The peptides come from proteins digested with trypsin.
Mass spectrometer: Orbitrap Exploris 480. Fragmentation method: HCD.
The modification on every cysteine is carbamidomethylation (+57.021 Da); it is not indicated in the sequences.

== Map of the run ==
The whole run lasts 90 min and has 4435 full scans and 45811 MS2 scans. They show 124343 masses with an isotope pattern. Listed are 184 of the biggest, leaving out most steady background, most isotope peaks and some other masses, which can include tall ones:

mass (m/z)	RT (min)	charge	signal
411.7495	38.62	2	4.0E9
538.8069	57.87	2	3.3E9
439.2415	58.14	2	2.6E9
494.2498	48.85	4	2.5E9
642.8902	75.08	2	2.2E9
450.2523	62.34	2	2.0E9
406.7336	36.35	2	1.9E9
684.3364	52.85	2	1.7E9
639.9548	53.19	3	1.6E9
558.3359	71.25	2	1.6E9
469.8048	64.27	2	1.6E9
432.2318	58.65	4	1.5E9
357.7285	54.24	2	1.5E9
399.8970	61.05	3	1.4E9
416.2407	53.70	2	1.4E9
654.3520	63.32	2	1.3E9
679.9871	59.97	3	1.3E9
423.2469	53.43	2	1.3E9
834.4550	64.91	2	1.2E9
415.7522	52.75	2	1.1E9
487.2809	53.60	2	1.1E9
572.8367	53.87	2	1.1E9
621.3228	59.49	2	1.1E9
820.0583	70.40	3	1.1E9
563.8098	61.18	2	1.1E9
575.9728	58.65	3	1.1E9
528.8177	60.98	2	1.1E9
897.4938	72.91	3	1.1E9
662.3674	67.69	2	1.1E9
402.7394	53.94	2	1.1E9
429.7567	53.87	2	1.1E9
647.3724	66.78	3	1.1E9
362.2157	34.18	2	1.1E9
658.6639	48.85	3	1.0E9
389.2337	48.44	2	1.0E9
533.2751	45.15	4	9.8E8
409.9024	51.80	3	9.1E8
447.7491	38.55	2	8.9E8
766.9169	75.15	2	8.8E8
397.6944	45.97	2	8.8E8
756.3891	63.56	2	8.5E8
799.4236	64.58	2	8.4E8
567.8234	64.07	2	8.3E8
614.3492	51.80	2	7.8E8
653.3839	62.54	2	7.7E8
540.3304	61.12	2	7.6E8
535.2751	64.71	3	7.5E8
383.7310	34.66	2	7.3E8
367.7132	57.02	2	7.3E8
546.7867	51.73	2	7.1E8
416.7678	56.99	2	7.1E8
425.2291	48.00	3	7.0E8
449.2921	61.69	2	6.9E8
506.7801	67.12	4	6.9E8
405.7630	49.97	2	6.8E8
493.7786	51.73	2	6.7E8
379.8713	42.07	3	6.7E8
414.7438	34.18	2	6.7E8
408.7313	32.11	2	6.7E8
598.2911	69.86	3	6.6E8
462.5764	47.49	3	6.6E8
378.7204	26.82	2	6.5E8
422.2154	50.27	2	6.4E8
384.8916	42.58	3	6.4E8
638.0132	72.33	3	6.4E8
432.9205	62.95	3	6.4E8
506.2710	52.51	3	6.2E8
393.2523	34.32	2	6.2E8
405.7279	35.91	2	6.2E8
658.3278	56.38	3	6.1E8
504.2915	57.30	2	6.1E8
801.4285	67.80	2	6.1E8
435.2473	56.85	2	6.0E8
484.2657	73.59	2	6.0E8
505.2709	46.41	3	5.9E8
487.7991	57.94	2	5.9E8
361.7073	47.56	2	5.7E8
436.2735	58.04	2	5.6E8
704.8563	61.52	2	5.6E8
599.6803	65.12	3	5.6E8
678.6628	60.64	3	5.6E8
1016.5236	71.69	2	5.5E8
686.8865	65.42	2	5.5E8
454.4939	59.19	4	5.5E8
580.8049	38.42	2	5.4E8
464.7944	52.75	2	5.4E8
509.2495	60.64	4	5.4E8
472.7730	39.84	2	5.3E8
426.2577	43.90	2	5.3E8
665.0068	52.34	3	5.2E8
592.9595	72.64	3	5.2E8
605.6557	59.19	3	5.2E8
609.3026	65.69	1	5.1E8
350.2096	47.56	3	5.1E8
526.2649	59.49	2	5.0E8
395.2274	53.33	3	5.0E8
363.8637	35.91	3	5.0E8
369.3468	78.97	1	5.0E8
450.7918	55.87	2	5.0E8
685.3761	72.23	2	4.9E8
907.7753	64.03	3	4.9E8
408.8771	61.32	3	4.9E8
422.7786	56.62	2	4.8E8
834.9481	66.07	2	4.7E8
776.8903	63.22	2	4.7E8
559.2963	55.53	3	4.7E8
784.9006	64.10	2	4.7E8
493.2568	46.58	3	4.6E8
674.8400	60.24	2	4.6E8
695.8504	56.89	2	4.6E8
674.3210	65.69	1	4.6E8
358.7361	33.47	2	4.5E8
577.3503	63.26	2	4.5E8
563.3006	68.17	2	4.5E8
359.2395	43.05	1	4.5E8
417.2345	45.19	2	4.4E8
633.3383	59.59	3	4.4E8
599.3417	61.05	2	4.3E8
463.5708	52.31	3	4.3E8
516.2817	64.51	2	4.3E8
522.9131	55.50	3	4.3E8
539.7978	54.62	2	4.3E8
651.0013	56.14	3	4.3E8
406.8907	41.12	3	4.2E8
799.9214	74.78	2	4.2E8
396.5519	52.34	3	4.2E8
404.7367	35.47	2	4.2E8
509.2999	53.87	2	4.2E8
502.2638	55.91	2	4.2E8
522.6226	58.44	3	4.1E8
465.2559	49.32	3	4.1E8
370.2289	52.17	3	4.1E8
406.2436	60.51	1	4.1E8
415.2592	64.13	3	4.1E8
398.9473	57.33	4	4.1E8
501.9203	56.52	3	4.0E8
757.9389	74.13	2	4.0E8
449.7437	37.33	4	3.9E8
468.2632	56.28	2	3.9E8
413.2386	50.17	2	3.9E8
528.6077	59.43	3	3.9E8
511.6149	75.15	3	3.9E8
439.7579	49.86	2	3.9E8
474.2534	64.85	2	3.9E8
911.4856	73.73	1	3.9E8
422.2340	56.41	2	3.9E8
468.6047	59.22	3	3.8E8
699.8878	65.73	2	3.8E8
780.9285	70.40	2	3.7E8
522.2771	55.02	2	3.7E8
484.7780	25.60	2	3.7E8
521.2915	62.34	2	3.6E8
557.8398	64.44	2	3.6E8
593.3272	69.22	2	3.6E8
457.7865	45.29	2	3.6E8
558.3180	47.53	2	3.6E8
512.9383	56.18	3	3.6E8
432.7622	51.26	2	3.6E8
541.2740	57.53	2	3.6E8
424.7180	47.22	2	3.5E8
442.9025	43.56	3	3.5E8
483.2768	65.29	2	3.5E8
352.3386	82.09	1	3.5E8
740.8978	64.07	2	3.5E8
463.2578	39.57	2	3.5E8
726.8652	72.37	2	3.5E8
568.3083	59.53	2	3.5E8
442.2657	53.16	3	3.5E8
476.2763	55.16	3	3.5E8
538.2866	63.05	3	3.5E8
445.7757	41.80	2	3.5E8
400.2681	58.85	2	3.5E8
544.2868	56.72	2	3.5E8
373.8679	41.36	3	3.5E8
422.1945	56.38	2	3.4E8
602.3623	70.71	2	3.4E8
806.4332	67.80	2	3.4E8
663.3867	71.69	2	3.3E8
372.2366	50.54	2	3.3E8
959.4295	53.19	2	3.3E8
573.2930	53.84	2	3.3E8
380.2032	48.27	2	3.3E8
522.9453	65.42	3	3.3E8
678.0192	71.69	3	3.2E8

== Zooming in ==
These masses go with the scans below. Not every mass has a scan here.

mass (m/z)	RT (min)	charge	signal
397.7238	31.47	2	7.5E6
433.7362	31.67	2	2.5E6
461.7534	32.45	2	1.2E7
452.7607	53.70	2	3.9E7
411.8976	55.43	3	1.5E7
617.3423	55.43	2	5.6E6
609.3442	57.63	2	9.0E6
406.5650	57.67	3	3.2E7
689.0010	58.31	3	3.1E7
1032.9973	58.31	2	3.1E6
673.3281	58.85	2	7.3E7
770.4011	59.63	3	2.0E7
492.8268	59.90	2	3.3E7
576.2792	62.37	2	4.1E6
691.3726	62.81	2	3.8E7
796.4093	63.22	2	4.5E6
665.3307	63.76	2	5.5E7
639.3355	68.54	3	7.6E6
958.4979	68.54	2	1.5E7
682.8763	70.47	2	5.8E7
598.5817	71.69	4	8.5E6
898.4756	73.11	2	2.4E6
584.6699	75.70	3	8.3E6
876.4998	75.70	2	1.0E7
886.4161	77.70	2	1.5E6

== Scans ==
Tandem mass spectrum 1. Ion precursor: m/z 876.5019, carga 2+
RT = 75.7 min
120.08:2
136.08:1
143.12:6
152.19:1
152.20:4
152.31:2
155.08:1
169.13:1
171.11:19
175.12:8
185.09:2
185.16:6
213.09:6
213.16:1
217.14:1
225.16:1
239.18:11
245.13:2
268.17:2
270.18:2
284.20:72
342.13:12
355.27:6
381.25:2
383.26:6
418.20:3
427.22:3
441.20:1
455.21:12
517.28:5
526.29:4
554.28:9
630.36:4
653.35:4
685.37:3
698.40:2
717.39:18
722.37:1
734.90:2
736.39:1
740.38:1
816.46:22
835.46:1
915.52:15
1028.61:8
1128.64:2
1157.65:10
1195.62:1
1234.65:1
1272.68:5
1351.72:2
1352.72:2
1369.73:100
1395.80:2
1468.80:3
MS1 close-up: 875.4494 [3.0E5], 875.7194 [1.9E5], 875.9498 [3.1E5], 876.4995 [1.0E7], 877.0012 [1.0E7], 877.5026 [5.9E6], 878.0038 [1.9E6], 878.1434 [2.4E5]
Call: GLLVPDELVVSIVQDR
Estimated confidence: confident
Assigned peaks: 143.12 [a2], 171.11 [b2], 175.12 [y1], 185.09 [internal PD-CO], 185.16 [internal LV-CO], 213.09 [internal PD], 213.16 [internal LV], 284.20 [b3], 342.13 [internal PDE], 355.27 [a4], 383.26 [b4], 418.20 [y3], 441.20 [internal VPDE], 455.21 [internal PDEL], 517.28 [y4], 554.28 [internal PDELV], 630.36 [y5], 653.35 [internal PDELVV], 685.37 [y12^2+], 717.39 [y6], 734.90 [y13^2+], 816.46 [y7], 915.52 [y8], 1028.61 [y9], 1157.65 [y10], 1272.68 [y11], 1351.72 [y12-H2O], 1352.72 [y12-NH3], 1369.73 [y12], 1468.80 [y13]

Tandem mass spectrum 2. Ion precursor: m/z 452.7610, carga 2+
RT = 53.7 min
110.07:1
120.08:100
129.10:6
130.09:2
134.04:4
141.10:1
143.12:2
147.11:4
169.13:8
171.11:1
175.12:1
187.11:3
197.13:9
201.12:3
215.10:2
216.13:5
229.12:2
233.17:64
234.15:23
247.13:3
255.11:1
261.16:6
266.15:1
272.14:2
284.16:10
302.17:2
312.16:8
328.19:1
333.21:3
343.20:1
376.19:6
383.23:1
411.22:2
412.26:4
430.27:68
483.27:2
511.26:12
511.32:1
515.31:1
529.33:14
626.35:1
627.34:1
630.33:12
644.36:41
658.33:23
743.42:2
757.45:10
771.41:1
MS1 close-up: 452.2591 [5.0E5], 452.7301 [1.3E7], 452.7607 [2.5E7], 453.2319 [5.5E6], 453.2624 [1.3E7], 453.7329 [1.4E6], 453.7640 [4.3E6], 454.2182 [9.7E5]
Call: FIDVPVSK
Estimated confidence: confident
Assigned peaks: 120.08 [imm. F], 129.10 [y1-H2O], 130.09 [y1-NH3], 147.11 [y1], 169.13 [internal VP-CO], 187.11 [internal VS], 197.13 [internal VP], 201.12 [internal ID-CO], 215.10 [internal DV], 216.13 [y2-H2O], 229.12 [internal ID], 233.17 [a2], 234.15 [y2], 261.16 [b2], 266.15 [internal PVS-H2O], 284.16 [internal PVS], 312.16 [internal DVP], 328.19 [internal IDV], 333.21 [y3], 376.19 [b3], 383.23 [internal VPVS], 411.22 [internal DVPV], 412.26 [y4-H2O], 430.27 [y4], 511.32 [y5-H2O], 529.33 [y5], 626.35 [y6-H2O], 627.34 [y6-NH3], 644.36 [y6], 757.45 [y7]

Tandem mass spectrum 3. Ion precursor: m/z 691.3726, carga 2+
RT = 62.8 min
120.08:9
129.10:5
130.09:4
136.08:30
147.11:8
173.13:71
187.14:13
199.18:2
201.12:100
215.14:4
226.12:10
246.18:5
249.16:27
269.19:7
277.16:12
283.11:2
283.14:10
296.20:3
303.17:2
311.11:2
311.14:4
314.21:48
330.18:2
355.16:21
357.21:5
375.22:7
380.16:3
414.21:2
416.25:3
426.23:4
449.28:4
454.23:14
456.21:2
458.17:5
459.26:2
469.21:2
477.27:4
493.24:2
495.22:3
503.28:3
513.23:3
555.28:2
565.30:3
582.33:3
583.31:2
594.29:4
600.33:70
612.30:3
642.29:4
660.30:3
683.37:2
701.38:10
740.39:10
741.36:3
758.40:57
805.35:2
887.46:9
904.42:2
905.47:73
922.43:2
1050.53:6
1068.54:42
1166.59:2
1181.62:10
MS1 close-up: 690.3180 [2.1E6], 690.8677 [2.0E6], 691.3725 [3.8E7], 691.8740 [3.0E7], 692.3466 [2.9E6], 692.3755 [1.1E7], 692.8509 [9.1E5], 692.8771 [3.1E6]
Call: SLLYFGTPQEVK
Estimated confidence: confident
Assigned peaks: 120.08 [imm. F], 129.10 [y1-H2O], 130.09 [y1-NH3], 136.08 [imm. Y], 147.11 [y1], 173.13 [a2], 201.12 [b2], 226.12 [internal PQ], 246.18 [y2], 249.16 [internal LY-CO], 277.16 [internal LY], 283.14 [internal YF-CO], 296.20 [b3-H2O], 311.14 [internal YF], 314.21 [b3], 355.16 [internal PQE], 357.21 [y3-H2O], 375.22 [y3], 449.28 [a4], 454.23 [internal PQEV], 456.21 [internal TPQE], 459.26 [b4-H2O], 469.21 [internal YFGT], 477.27 [b4], 503.28 [y4], 582.33 [y5-H2O], 583.31 [y5-NH3], 600.33 [y5], 683.37 [y6-H2O], 701.38 [y6], 740.39 [y7-H2O], 758.40 [y7], 887.46 [y8-H2O], 905.47 [y8], 1050.53 [y9-H2O], 1068.54 [y9], 1181.62 [y10]

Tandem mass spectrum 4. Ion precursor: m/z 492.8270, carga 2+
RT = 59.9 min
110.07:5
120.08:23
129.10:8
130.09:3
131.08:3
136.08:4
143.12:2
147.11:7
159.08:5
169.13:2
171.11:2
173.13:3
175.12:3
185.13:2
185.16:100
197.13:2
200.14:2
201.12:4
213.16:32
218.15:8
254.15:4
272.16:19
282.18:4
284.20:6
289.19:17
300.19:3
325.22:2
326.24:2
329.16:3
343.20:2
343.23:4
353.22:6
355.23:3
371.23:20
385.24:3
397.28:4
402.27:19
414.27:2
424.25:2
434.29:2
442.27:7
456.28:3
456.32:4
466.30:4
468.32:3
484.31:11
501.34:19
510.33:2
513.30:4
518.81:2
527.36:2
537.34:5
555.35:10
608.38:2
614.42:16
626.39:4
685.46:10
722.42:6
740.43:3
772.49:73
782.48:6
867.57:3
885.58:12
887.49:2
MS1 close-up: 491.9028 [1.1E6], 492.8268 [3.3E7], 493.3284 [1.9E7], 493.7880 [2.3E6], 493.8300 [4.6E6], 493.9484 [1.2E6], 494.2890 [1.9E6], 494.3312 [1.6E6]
Call: VLSAIVLAAK
Estimated confidence: confident
Assigned peaks: 129.10 [y1-H2O], 130.09 [y1-NH3], 131.08 [internal SA-CO], 147.11 [y1], 159.08 [internal SA], 185.13 [internal AI], 185.16 [a2], 200.14 [y2-H2O], 201.12 [y2-NH3], 213.16 [b2], 218.15 [y2], 272.16 [y3-NH3], 282.18 [b3-H2O], 284.20 [internal AIV], 289.19 [y3], 300.19 [b3], 326.24 [internal IVL], 343.23 [y7^2+], 353.22 [b4-H2O], 355.23 [internal VLAA], 371.23 [b4], 385.24 [y4-NH3], 397.28 [internal AIVL], 402.27 [y4], 434.29 [y9-H2O^2+], 456.32 [a5], 466.30 [b5-H2O], 484.31 [b5], 501.34 [y5], 614.42 [y6], 685.46 [y7], 772.49 [y8], 867.57 [y9-H2O], 885.58 [y9]

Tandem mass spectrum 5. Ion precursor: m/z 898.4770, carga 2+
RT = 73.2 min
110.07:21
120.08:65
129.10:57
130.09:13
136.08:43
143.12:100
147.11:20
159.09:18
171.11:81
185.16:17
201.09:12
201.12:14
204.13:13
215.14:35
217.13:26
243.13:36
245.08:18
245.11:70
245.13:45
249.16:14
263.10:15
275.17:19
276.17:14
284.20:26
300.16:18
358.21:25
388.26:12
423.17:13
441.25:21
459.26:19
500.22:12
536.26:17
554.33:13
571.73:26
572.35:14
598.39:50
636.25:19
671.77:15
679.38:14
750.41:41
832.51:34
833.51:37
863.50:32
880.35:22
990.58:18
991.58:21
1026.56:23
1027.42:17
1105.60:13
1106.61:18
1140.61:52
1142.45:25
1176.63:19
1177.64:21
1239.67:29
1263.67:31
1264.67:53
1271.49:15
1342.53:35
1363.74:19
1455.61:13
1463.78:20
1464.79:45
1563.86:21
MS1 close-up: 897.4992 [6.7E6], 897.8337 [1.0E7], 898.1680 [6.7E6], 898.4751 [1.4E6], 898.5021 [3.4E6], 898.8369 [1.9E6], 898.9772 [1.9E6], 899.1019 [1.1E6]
Call: TMVISDIRLM(+15.99)EKTGGK picked at isotope +1
Estimated confidence: likely
Assigned peaks: 129.10 [y1-H2O], 130.09 [y1-NH3], 147.11 [y1], 204.13 [y2], 1263.67 [y11], 1264.67 [y11 iso1], 1463.78 [y13], 1464.79 [y13 iso1]

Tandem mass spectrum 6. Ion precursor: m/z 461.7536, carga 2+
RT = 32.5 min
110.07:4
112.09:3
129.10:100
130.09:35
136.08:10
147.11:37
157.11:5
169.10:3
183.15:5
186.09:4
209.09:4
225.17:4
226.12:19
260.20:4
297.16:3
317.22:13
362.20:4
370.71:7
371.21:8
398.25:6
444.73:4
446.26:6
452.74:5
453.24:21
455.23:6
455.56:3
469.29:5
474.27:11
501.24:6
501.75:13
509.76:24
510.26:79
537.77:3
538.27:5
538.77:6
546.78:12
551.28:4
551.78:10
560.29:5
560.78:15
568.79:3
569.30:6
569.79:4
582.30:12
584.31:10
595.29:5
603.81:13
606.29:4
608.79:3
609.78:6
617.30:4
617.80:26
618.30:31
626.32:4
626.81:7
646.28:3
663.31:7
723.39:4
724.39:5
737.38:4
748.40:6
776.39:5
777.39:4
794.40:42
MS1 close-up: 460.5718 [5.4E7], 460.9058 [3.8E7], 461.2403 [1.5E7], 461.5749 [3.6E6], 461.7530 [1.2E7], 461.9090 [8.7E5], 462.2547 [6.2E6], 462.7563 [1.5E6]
Call: KGQYEGLK
Estimated confidence: confident
Assigned peaks: 129.10 [y1-H2O], 130.09 [y1-NH3], 136.08 [imm. Y], 147.11 [y1], 169.10 [b2-NH3], 260.20 [y2], 297.16 [b3-NH3], 317.22 [y3], 446.26 [y4], 452.74 [p-H2O^2+], 453.24 [p-NH3^2+], 606.29 [b5], 646.28 [b6-NH3], 663.31 [b6], 737.38 [y6], 748.40 [a7], 776.39 [b7], 794.40 [y7]
Looks chimeric with: RLAGADRYDTNK (3+), giving 362.20 [y3], 398.25 [b4], 469.29 [b5], 584.31 [b6]

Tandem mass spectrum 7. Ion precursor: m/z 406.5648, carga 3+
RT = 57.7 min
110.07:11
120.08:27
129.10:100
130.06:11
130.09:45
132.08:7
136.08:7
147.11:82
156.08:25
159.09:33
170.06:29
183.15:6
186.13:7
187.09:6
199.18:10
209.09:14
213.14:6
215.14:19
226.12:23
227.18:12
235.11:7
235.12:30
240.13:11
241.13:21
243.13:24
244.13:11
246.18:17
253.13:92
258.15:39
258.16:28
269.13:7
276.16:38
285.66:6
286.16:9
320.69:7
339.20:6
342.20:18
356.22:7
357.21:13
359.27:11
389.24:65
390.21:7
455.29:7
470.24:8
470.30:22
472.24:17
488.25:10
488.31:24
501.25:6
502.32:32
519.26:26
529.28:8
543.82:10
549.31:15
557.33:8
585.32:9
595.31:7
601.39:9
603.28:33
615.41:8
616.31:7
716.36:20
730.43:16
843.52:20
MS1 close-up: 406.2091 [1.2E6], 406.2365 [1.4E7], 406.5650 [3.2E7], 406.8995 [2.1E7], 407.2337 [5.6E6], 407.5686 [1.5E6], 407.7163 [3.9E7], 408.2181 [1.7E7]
Call: MDKLDIILEK
Estimated confidence: confident
Assigned peaks: 129.10 [y1-H2O], 130.09 [y1-NH3], 147.11 [y1], 258.15 [y2-H2O], 276.16 [y2], 342.20 [internal LDI], 356.22 [internal ILE], 357.21 [internal DKL], 389.24 [y3], 455.29 [internal LDII], 470.24 [b4-H2O], 470.30 [internal KLDI], 472.24 [internal DKLD], 488.25 [b4], 502.32 [y4], 543.82 [y9^2+], 603.28 [b5], 615.41 [y5], 716.36 [b6], 730.43 [y6], 843.52 [y7]

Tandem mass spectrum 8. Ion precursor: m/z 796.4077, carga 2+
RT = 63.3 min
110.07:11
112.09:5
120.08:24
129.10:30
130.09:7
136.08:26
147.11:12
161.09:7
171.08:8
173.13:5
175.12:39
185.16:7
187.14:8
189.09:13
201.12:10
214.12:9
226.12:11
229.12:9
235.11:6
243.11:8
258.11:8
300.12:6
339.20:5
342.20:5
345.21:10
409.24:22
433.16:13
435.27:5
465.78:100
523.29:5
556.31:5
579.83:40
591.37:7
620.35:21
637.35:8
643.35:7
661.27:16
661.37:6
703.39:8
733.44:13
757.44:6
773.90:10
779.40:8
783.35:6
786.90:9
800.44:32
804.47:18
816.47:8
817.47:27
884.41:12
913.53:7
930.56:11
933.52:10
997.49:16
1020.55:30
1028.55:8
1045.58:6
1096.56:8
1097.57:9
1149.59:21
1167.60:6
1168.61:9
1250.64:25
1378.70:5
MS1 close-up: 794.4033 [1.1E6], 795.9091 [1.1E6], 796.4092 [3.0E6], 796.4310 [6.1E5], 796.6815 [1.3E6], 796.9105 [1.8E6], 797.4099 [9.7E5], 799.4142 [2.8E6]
Call: VNQTESEALGQLFR
Estimated confidence: confident
Assigned peaks: 112.09 [imm. R-NH3], 120.08 [imm. F], 175.12 [y1], 214.12 [b2], 435.27 [y3], 620.35 [y5], 733.44 [y6], 804.47 [y7], 933.52 [y8], 1020.55 [y9], 1149.59 [y10], 1250.64 [y11], 1378.70 [y12]

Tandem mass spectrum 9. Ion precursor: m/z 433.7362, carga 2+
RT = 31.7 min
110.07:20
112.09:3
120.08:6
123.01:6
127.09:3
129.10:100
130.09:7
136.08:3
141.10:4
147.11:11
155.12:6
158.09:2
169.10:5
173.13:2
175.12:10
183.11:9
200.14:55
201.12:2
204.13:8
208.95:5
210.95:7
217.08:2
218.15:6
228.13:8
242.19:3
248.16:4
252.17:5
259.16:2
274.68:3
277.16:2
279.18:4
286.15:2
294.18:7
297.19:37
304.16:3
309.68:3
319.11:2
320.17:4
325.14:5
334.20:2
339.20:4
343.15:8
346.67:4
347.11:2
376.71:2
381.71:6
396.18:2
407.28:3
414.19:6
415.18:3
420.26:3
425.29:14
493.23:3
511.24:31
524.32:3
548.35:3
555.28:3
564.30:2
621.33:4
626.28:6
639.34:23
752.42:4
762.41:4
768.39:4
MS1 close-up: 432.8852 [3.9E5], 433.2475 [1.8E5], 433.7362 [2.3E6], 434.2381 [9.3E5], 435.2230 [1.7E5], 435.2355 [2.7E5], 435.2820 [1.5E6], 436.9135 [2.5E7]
Call: not identified

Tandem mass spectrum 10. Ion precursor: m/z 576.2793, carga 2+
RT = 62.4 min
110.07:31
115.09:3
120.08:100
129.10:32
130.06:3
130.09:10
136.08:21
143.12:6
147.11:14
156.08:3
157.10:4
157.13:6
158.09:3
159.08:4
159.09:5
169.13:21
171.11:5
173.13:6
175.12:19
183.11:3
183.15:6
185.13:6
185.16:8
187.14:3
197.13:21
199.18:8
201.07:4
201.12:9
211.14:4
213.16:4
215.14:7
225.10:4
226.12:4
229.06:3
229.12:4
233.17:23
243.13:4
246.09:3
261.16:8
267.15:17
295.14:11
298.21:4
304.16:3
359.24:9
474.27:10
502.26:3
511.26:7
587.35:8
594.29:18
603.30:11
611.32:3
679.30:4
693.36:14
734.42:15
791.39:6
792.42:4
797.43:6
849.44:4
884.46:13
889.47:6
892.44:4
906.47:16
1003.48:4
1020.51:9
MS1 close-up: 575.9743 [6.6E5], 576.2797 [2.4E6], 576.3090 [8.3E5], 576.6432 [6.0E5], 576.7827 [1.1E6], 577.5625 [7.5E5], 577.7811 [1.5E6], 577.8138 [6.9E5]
Call: MNGDFIDALR
Estimated confidence: confident
Assigned peaks: 120.08 [imm. F], 158.09 [y1-NH3], 175.12 [y1], 229.06 [b2-NH3], 246.09 [b2], 359.24 [y3], 474.27 [y4], 587.35 [y5], 734.42 [y6], 849.44 [y7], 906.47 [y8], 1003.48 [y9-NH3], 1020.51 [y9]

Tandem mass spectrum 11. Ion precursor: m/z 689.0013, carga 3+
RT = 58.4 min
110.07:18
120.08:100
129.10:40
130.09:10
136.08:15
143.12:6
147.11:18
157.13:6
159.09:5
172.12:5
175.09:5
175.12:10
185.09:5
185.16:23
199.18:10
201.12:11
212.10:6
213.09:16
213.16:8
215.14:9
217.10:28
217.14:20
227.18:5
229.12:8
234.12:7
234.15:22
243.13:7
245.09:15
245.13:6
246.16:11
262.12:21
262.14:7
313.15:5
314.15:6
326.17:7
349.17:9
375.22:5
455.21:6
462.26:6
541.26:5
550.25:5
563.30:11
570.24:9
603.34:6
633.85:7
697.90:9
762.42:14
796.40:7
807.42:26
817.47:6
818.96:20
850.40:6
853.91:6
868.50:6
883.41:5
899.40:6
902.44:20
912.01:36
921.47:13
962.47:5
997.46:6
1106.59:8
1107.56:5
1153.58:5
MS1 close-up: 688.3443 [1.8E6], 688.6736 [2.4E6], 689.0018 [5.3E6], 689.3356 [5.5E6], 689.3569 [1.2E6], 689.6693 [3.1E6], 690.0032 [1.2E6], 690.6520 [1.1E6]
Call: FNPDLEDQGKNPFTLDSK
Estimated confidence: confident
Assigned peaks: 120.08 [imm. F], 129.10 [y1-H2O], 130.09 [y1-NH3], 147.11 [y1], 234.12 [a2], 234.15 [y2], 245.09 [b2-NH3], 262.12 [b2], 326.17 [internal PDL], 349.17 [y3], 455.21 [internal PDLE], 462.26 [y4], 563.30 [y5], 570.24 [internal PDLED], 796.40 [y14^2+], 807.42 [y7], 850.40 [b15-NH3^2+], 853.91 [y15^2+], 902.44 [y16^2+], 921.47 [y8], 1106.59 [y10]

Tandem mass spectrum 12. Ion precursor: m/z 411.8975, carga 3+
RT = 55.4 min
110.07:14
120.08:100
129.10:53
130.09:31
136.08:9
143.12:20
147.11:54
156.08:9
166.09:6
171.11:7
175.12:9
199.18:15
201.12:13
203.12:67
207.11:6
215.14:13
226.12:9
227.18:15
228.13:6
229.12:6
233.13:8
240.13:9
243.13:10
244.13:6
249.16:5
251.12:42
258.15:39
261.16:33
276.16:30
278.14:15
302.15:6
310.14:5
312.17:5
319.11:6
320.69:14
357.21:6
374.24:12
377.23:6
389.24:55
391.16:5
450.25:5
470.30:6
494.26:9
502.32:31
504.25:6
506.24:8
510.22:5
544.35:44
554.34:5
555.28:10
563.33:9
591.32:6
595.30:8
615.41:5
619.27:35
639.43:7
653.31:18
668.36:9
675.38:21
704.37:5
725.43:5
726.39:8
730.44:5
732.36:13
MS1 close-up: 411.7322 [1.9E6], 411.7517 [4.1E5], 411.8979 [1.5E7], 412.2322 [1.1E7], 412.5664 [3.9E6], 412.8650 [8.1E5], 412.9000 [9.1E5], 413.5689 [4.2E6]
Relative to scan 7, the neutral mass is about 16.00 Da heavier. The peaks in common include that scan's y1, y2, y3, y4, y5 and y6. Moved by the same mass: scan 7's b4 to 504.25, b5 to 619.27, b6 to 732.36.
Call: M(+15.99)DKLDIILEK
Estimated confidence: confident
Assigned peaks: 129.10 [y1-H2O], 130.09 [y1-NH3], 147.11 [y1], 258.15 [y2-H2O], 276.16 [y2], 310.14 [b5^2+], 357.21 [internal DKL], 389.24 [y3], 391.16 [b3], 502.32 [y4], 504.25 [b4], 555.28 [b5-CH4SO], 615.41 [y5], 619.27 [b5], 668.36 [b6-CH4SO], 704.37 [a6], 730.44 [y6], 732.36 [b6]

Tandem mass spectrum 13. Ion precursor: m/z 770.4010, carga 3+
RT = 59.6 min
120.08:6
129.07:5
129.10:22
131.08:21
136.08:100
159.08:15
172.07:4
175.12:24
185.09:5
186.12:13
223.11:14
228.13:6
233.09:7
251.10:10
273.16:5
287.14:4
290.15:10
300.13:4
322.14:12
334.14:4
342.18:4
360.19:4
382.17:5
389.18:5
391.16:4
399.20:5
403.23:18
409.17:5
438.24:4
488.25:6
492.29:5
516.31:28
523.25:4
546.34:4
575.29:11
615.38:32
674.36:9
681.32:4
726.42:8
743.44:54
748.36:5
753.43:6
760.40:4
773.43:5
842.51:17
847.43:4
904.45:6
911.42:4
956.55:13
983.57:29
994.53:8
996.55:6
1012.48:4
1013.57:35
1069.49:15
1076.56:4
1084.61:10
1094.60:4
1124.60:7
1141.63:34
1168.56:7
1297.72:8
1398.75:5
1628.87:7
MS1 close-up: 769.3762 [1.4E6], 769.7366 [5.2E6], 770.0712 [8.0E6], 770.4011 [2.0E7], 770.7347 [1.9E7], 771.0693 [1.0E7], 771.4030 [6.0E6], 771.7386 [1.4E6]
Call: SAYSSGKPSFGVGAGNVQVIIDR
Estimated confidence: confident
Assigned peaks: 120.08 [imm. F], 129.07 [internal GA], 131.08 [a2], 136.08 [imm. Y], 159.08 [b2], 172.07 [internal GN], 175.12 [y1], 185.09 [internal PS], 186.12 [internal GK], 223.11 [internal YS-CO], 228.13 [internal VQ], 233.09 [internal YS-H2O], 251.10 [internal YS], 273.16 [internal SGK], 290.15 [y2], 300.13 [internal GAGN], 322.14 [b3], 342.18 [internal NVQ], 360.19 [internal SSGK], 389.18 [internal PSFG], 391.16 [b4-H2O], 399.20 [internal GNVQ], 403.23 [y3], 409.17 [b4], 488.25 [internal PSFGV], 516.31 [y4], 615.38 [y5], 681.32 [b7], 726.42 [y6-NH3], 743.44 [y6], 842.51 [y7], 956.55 [y8], 994.53 [y20^2+], 996.55 [y9-NH3], 1012.48 [b10], 1013.57 [y9], 1069.49 [b11], 1084.61 [y10], 1124.60 [y11-NH3], 1141.63 [y11], 1168.56 [b12], 1297.72 [y13], 1628.87 [y16]

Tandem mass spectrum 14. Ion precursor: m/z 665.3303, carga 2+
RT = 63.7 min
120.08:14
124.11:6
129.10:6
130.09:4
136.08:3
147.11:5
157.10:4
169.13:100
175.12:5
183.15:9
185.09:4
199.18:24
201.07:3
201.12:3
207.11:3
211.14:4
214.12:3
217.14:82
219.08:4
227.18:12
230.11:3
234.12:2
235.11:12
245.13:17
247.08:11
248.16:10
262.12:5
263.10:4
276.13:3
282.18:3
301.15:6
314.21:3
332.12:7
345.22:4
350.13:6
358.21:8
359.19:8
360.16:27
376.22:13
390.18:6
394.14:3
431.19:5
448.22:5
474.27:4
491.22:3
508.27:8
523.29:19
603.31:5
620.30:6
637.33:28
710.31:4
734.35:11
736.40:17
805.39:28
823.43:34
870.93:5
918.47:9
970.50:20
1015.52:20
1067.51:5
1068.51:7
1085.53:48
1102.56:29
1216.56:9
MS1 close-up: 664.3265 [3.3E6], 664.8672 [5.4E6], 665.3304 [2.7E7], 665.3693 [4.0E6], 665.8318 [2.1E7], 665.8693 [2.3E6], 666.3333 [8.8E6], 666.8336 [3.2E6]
Call: LMDFSVNFQTK
Estimated confidence: confident
Assigned peaks: 120.08 [imm. F], 129.10 [y1-H2O], 130.09 [y1-NH3], 147.11 [y1], 207.11 [internal FS-CO], 214.12 [internal VN], 217.14 [a2], 219.08 [internal MD-CO], 230.11 [internal QT], 234.12 [internal NF-CO], 235.11 [internal FS], 245.13 [b2], 247.08 [internal MD], 248.16 [y2], 262.12 [internal NF], 263.10 [internal DF], 276.13 [internal FQ], 301.15 [internal SVN], 332.12 [internal DFS-H2O], 350.13 [internal DFS], 358.21 [y3-H2O], 359.19 [y3-NH3], 360.16 [b3], 376.22 [y3], 390.18 [internal NFQ], 394.14 [internal MDF], 448.22 [internal FSVN], 491.22 [internal NFQT], 523.29 [y4], 620.30 [y5-NH3], 637.33 [y5], 736.40 [y6], 823.43 [y7], 970.50 [y8], 1067.51 [y9-H2O], 1068.51 [y9-NH3], 1085.53 [y9], 1216.56 [y10]

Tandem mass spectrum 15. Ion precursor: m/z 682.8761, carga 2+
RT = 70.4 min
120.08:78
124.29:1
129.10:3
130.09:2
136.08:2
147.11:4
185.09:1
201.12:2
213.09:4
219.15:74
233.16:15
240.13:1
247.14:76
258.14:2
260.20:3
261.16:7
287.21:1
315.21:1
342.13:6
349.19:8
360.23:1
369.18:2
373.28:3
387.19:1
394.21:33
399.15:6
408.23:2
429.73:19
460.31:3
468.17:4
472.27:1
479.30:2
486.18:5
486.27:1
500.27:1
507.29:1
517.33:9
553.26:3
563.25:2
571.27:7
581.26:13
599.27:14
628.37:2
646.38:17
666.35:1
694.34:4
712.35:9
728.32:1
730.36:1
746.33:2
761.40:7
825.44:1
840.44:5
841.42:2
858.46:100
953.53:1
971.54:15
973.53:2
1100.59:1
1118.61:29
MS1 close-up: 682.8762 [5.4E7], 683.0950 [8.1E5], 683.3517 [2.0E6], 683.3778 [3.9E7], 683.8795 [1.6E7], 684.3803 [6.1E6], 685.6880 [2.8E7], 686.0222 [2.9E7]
Call: FVFLPDEGSLIK
Estimated confidence: confident
Assigned peaks: 120.08 [imm. F], 129.10 [y1-H2O], 130.09 [y1-NH3], 147.11 [y1], 185.09 [internal PD-CO], 201.12 [internal SL], 213.09 [internal PD], 219.15 [a2], 233.16 [internal FL-CO], 240.13 [internal GSL-H2O], 247.14 [b2], 258.14 [internal GSL], 260.20 [y2], 261.16 [internal FL], 342.13 [internal PDE], 360.23 [internal VFL], 373.28 [y3], 387.19 [internal EGSL], 394.21 [b3], 399.15 [internal PDEG], 429.73 [y8^2+], 460.31 [y4], 479.30 [a4], 486.18 [internal PDEGS], 486.27 [y9^2+], 507.29 [b4], 517.33 [y5], 599.27 [internal PDEGSL], 628.37 [y6-H2O], 646.38 [y6], 761.40 [y7], 840.44 [y8-H2O], 858.46 [y8], 953.53 [y9-H2O], 971.54 [y9], 1100.59 [y10-H2O], 1118.61 [y10]

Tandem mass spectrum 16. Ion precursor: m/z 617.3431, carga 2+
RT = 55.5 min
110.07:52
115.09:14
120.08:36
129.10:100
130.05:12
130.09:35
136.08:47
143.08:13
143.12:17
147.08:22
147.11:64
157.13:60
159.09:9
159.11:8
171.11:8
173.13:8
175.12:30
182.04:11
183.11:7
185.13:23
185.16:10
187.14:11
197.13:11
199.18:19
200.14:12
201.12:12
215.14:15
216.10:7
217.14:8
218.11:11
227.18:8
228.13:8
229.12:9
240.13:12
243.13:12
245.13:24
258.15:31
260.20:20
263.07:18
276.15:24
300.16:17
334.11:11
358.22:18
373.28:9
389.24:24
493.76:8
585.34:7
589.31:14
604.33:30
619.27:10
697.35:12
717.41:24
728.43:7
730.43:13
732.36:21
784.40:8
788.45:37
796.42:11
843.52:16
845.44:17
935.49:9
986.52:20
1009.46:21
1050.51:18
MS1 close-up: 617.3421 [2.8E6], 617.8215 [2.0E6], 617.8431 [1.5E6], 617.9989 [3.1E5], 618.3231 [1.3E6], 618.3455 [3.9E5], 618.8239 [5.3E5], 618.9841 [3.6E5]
The same neutral mass as scan 12, at another charge and at about the same time. The peaks in common include scan 12's b5, b6, y1, y2, y3 and y6.
Call: M(+15.99)DKLDIILEK
Estimated confidence: confident
Assigned peaks: 129.10 [y1-H2O], 130.09 [y1-NH3], 147.11 [y1], 258.15 [y2-H2O], 263.07 [b2], 276.15 [y2], 389.24 [y3], 585.34 [p-CH4SO^2+], 619.27 [b5], 730.43 [y6], 732.36 [b6], 843.52 [y7], 845.44 [b7]

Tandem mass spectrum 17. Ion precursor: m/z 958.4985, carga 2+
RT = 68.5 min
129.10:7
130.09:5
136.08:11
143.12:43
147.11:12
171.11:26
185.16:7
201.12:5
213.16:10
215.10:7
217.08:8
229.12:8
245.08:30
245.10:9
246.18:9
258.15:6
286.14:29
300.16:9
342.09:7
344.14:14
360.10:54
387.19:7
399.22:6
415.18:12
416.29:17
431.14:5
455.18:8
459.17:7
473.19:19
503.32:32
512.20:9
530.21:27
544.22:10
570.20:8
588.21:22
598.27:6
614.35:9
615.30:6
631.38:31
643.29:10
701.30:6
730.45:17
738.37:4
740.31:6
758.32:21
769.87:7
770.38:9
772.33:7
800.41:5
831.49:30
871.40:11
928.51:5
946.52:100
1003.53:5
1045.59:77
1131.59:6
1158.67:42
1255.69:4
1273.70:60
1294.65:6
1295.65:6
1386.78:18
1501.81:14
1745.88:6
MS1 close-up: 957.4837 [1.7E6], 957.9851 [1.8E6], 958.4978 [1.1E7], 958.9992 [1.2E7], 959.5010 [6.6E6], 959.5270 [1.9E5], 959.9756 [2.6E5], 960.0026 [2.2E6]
Call: AVDEDLDLVDTVQSGLVK
Estimated confidence: confident
Assigned peaks: 129.10 [y1-H2O], 130.09 [y1-NH3], 143.12 [a2], 147.11 [y1], 171.11 [b2], 185.16 [internal LV-CO], 201.12 [internal TV], 213.16 [internal LV], 215.10 [internal VD], 217.08 [internal DT], 229.12 [internal DL], 245.08 [internal DE], 246.18 [y2], 258.15 [a3], 286.14 [b3], 342.09 [internal DED-H2O], 344.14 [internal VDE], 360.10 [internal DED], 387.19 [a4], 415.18 [b4], 416.29 [y4], 459.17 [internal VDED], 473.19 [internal DEDL], 503.32 [y5], 512.20 [b5-H2O], 530.21 [b5], 614.35 [y6-NH3], 615.30 [a6], 631.38 [y6], 643.29 [b6], 730.45 [y7], 740.31 [b7-H2O], 758.32 [b7], 831.49 [y8], 871.40 [b8], 928.51 [y9-H2O], 946.52 [y9], 1045.59 [y10], 1158.67 [y11], 1255.69 [y12-H2O], 1273.70 [y12], 1386.78 [y13], 1501.81 [y14], 1745.88 [y16]

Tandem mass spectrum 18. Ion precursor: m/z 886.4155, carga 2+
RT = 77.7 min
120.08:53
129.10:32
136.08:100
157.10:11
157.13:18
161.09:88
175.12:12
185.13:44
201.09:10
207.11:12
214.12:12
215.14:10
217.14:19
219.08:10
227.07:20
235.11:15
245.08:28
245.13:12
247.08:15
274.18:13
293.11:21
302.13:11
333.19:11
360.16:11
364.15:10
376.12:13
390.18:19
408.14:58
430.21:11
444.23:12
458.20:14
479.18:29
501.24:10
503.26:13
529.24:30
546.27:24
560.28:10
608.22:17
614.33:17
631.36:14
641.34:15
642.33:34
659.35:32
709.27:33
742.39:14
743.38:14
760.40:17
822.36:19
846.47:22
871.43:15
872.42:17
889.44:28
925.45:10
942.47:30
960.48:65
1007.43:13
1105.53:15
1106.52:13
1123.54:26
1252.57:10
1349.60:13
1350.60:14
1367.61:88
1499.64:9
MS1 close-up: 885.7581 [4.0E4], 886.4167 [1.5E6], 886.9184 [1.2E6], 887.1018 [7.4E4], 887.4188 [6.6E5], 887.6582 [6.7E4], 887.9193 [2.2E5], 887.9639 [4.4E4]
Call: GVGFNALTEAYEDMIAA
Estimated confidence: confident
Assigned peaks: 120.08 [imm. F], 129.10 [a2], 136.08 [imm. Y], 157.10 [b2], 157.13 [internal AL-CO], 161.09 [y2], 185.13 [internal AL], 201.09 [internal EA], 207.11 [internal AY-CO], 214.12 [b3], 215.14 [internal LT], 217.14 [internal MI-CO], 219.08 [internal DM-CO], 227.07 [internal ED-H2O], 235.11 [internal AY], 245.08 [internal ED], 245.13 [internal MI], 247.08 [internal DM], 274.18 [y3], 293.11 [internal YE], 302.13 [internal TEA], 360.16 [internal DMI], 364.15 [internal EAY], 376.12 [internal EDM], 390.18 [internal GFNA], 408.14 [internal YED], 458.20 [b5-NH3], 479.18 [internal AYED], 529.24 [b6-NH3], 546.27 [b6], 641.34 [b7-H2O], 642.33 [b7-NH3], 659.35 [b7], 742.39 [b8-H2O], 743.38 [b8-NH3], 760.40 [b8], 871.43 [b9-H2O], 889.44 [b9], 942.47 [b10-H2O], 960.48 [b10], 1105.53 [b11-H2O], 1106.52 [b11-NH3], 1123.54 [b11], 1252.57 [b12], 1349.60 [b13-H2O], 1350.60 [b13-NH3], 1367.61 [b13]

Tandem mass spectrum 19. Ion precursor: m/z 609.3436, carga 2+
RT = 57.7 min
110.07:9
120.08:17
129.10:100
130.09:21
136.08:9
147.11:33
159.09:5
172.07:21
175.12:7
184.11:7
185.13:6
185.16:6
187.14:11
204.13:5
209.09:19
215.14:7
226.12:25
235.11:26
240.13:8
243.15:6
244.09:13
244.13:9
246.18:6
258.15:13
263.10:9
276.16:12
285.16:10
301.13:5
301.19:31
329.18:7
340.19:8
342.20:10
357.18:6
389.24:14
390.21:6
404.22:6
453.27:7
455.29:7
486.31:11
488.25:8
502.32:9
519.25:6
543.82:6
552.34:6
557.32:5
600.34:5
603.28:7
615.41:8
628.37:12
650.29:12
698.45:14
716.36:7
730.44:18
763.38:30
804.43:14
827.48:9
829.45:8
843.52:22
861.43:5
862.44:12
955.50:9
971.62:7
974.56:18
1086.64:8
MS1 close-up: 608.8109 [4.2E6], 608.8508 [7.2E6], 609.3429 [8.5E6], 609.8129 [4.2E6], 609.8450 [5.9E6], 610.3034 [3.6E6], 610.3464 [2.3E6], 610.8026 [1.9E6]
Same neutral mass as scan 7, in a different charge state and at about the same time. Recurring here: that scan's y1, y2, y3, y4, y5, y6, y7 and y9^2+.
Call: MDKLDIILEK
Estimated confidence: confident
Assigned peaks: 129.10 [y1-H2O], 130.09 [y1-NH3], 147.11 [y1], 258.15 [y2-H2O], 276.16 [y2], 342.20 [internal LDI], 389.24 [y3], 455.29 [internal LDII], 486.31 [y8^2+], 488.25 [b4], 502.32 [y4], 543.82 [y9^2+], 600.34 [p-H2O^2+], 603.28 [b5], 615.41 [y5], 716.36 [b6], 730.44 [y6], 829.45 [b7], 843.52 [y7], 971.62 [y8], 1086.64 [y9]

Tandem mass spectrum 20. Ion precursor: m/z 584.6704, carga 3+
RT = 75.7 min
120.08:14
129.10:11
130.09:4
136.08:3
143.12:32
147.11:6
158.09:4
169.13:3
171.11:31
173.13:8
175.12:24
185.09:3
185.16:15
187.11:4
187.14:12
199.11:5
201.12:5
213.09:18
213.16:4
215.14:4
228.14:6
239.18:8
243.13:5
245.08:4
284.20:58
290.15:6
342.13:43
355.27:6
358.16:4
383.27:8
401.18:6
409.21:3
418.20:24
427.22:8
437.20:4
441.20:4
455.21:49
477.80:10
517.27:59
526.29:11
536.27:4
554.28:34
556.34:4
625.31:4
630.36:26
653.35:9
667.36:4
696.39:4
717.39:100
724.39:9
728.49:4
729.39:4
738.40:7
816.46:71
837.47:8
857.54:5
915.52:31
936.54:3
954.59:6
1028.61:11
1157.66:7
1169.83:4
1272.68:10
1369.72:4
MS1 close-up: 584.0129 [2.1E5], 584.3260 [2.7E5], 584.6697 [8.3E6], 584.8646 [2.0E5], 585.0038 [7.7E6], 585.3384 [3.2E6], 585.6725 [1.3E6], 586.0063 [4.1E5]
Same neutral mass as scan 1, in a different charge state and at about the same time. Recurring here: that scan's y5, y6, y7, y8, y9, y10, y11 and y12.
Call: GLLVPDELVVSIVQDR
Estimated confidence: confident
Assigned peaks: 143.12 [a2], 158.09 [y1-NH3], 171.11 [b2], 173.13 [internal SI-CO], 175.12 [y1], 185.09 [internal PD-CO], 185.16 [internal LV-CO], 187.11 [internal VS], 201.12 [internal SI], 213.09 [internal PD], 213.16 [internal LV], 215.14 [internal EL-CO], 228.14 [internal VQ], 243.13 [internal EL], 245.08 [internal DE], 284.20 [b3], 290.15 [y2], 342.13 [internal PDE], 355.27 [a4], 358.16 [internal DEL], 383.27 [b4], 401.18 [y3-NH3], 418.20 [y3], 441.20 [internal VPDE], 455.21 [internal PDEL], 517.27 [y4], 554.28 [internal PDELV], 630.36 [y5], 653.35 [internal PDELVV], 696.39 [a7], 717.39 [y6], 724.39 [b7], 816.46 [y7], 837.47 [b8], 915.52 [y8], 936.54 [b9], 1028.61 [y9], 1157.66 [y10], 1272.68 [y11], 1369.72 [y12]

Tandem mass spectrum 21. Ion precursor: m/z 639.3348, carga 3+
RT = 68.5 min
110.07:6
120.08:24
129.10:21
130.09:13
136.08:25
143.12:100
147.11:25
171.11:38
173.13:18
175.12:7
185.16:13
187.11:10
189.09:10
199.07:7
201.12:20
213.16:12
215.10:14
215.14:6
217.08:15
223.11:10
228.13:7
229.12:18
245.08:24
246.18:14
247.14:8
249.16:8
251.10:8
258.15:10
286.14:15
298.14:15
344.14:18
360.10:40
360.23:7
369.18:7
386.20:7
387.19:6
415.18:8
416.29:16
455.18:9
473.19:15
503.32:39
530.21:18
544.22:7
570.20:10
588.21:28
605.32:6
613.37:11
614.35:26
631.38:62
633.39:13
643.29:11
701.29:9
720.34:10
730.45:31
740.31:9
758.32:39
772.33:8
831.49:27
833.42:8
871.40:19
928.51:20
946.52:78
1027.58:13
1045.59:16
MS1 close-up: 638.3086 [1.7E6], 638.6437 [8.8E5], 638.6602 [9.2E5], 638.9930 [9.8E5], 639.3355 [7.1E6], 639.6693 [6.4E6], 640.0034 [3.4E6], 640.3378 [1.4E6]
The same neutral mass as scan 17, at another charge and at about the same time. The peaks in common include that scan's y2, y4, y5, y6, y7, y8, y9 and y10.
Call: AVDEDLDLVDTVQSGLVK
Estimated confidence: confident
Assigned peaks: 129.10 [y1-H2O], 130.09 [y1-NH3], 143.12 [a2], 147.11 [y1], 171.11 [b2], 173.13 [internal TV-CO], 185.16 [internal LV-CO], 187.11 [internal VD-CO], 189.09 [internal DT-CO], 199.07 [internal DT-H2O], 201.12 [internal TV], 213.16 [internal LV], 215.10 [internal VD], 217.08 [internal DT], 228.13 [internal VQ], 229.12 [internal DL], 245.08 [internal DE], 246.18 [y2], 258.15 [a3], 286.14 [b3], 344.14 [internal VDE], 360.10 [internal DED], 386.20 [internal QSGL], 387.19 [a4], 415.18 [b4], 416.29 [y4], 473.19 [internal DEDL], 503.32 [y5], 530.21 [b5], 613.37 [y6-H2O], 614.35 [y6-NH3], 631.38 [y6], 643.29 [b6], 730.45 [y7], 740.31 [b7-H2O], 758.32 [b7], 831.49 [y8], 871.40 [b8], 928.51 [y9-H2O], 946.52 [y9], 1027.58 [y10-H2O], 1045.59 [y10]

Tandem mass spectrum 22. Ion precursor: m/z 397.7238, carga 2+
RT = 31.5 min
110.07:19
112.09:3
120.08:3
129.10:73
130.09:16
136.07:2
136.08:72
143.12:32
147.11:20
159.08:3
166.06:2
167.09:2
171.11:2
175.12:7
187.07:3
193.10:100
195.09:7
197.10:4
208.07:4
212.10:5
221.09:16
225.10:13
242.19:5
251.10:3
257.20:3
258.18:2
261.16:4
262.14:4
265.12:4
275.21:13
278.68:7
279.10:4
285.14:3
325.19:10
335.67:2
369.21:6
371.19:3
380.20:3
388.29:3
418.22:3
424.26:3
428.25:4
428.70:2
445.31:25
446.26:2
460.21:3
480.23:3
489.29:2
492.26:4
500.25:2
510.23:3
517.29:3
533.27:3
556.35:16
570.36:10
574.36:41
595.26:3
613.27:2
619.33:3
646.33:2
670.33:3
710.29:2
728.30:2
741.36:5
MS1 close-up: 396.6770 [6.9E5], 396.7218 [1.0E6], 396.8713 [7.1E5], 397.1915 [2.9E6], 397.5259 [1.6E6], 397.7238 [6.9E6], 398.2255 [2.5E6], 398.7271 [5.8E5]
Call: GYEGLKK
Estimated confidence: confident
Assigned peaks: 129.10 [y1-H2O], 130.09 [y1-NH3], 136.08 [imm. Y], 143.12 [internal GL-CO], 147.11 [y1], 159.08 [internal EG-CO], 171.11 [internal GL], 187.07 [internal EG], 193.10 [a2], 221.09 [b2], 242.19 [internal LK], 257.20 [y2-H2O], 258.18 [y2-NH3], 275.21 [y2], 278.68 [y5-H2O^2+], 369.21 [y6^2+], 388.29 [y3], 428.25 [internal EGLK], 445.31 [y4], 556.35 [y5-H2O], 574.36 [y5]

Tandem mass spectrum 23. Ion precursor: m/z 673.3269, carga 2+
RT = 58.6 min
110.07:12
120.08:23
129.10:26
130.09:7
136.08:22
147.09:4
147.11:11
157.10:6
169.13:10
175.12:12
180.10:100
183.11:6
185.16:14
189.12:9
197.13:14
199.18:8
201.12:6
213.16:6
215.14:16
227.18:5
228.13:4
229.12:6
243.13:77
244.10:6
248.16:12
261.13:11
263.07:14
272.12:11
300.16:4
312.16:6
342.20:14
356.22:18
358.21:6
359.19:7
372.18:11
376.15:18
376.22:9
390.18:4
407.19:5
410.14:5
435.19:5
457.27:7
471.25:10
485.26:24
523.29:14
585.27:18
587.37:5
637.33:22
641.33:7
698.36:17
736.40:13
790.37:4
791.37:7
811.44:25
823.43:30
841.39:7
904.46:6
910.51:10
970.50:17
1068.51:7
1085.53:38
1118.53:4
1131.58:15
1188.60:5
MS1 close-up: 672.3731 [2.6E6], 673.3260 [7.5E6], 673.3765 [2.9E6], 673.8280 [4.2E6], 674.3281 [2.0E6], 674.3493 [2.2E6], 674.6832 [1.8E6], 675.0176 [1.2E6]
Relative to scan 14, this peptide measures about 15.99 Da heavier. Shared peaks include scan 14's y2, y3, y4, y5, y6, y7, y8 and y9. Moved by the same mass: that scan's b2 to 261.13, b3 to 376.15.
Call: LM(+15.99)DFSVNFQTK
Estimated confidence: confident
Assigned peaks: 120.08 [imm. F], 129.10 [y1-H2O], 130.09 [y1-NH3], 147.11 [y1], 197.13 [b2-CH4SO], 248.16 [y2], 261.13 [b2], 312.16 [b3-CH4SO], 358.21 [y3-H2O], 359.19 [y3-NH3], 376.15 [b3], 376.22 [y3], 390.18 [internal NFQ], 410.14 [internal M(+15.99)DF], 523.29 [y4], 637.33 [y5], 641.33 [p-CH4SO^2+], 736.40 [y6], 823.43 [y7], 970.50 [y8], 1085.53 [y9]

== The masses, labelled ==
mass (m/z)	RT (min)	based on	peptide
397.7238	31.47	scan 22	GYEGLKK
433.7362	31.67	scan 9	no label
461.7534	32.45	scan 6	KGQYEGLK
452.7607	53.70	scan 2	FIDVPVSK
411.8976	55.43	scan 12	M(+15.99)DKLDIILEK
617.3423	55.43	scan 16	M(+15.99)DKLDIILEK
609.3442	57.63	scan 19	MDKLDIILEK
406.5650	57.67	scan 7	MDKLDIILEK
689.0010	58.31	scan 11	FNPDLEDQGKNPFTLDSK
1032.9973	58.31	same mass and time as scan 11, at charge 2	FNPDLEDQGKNPFTLDSK
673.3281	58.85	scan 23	LM(+15.99)DFSVNFQTK
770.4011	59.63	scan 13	SAYSSGKPSFGVGAGNVQVIIDR
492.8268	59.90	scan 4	VLSAIVLAAK
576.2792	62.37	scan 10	MNGDFIDALR
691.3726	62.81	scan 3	SLLYFGTPQEVK
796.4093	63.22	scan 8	VNQTESEALGQLFR
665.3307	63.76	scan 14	LMDFSVNFQTK
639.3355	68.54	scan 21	AVDEDLDLVDTVQSGLVK
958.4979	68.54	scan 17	AVDEDLDLVDTVQSGLVK
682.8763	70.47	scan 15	FVFLPDEGSLIK
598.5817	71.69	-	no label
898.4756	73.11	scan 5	TMVISDIRLM(+15.99)EKTGGK picked at isotope +1 (uncertain)
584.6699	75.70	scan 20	GLLVPDELVVSIVQDR
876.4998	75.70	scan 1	GLLVPDELVVSIVQDR
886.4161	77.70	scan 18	GVGFNALTEAYEDMIAA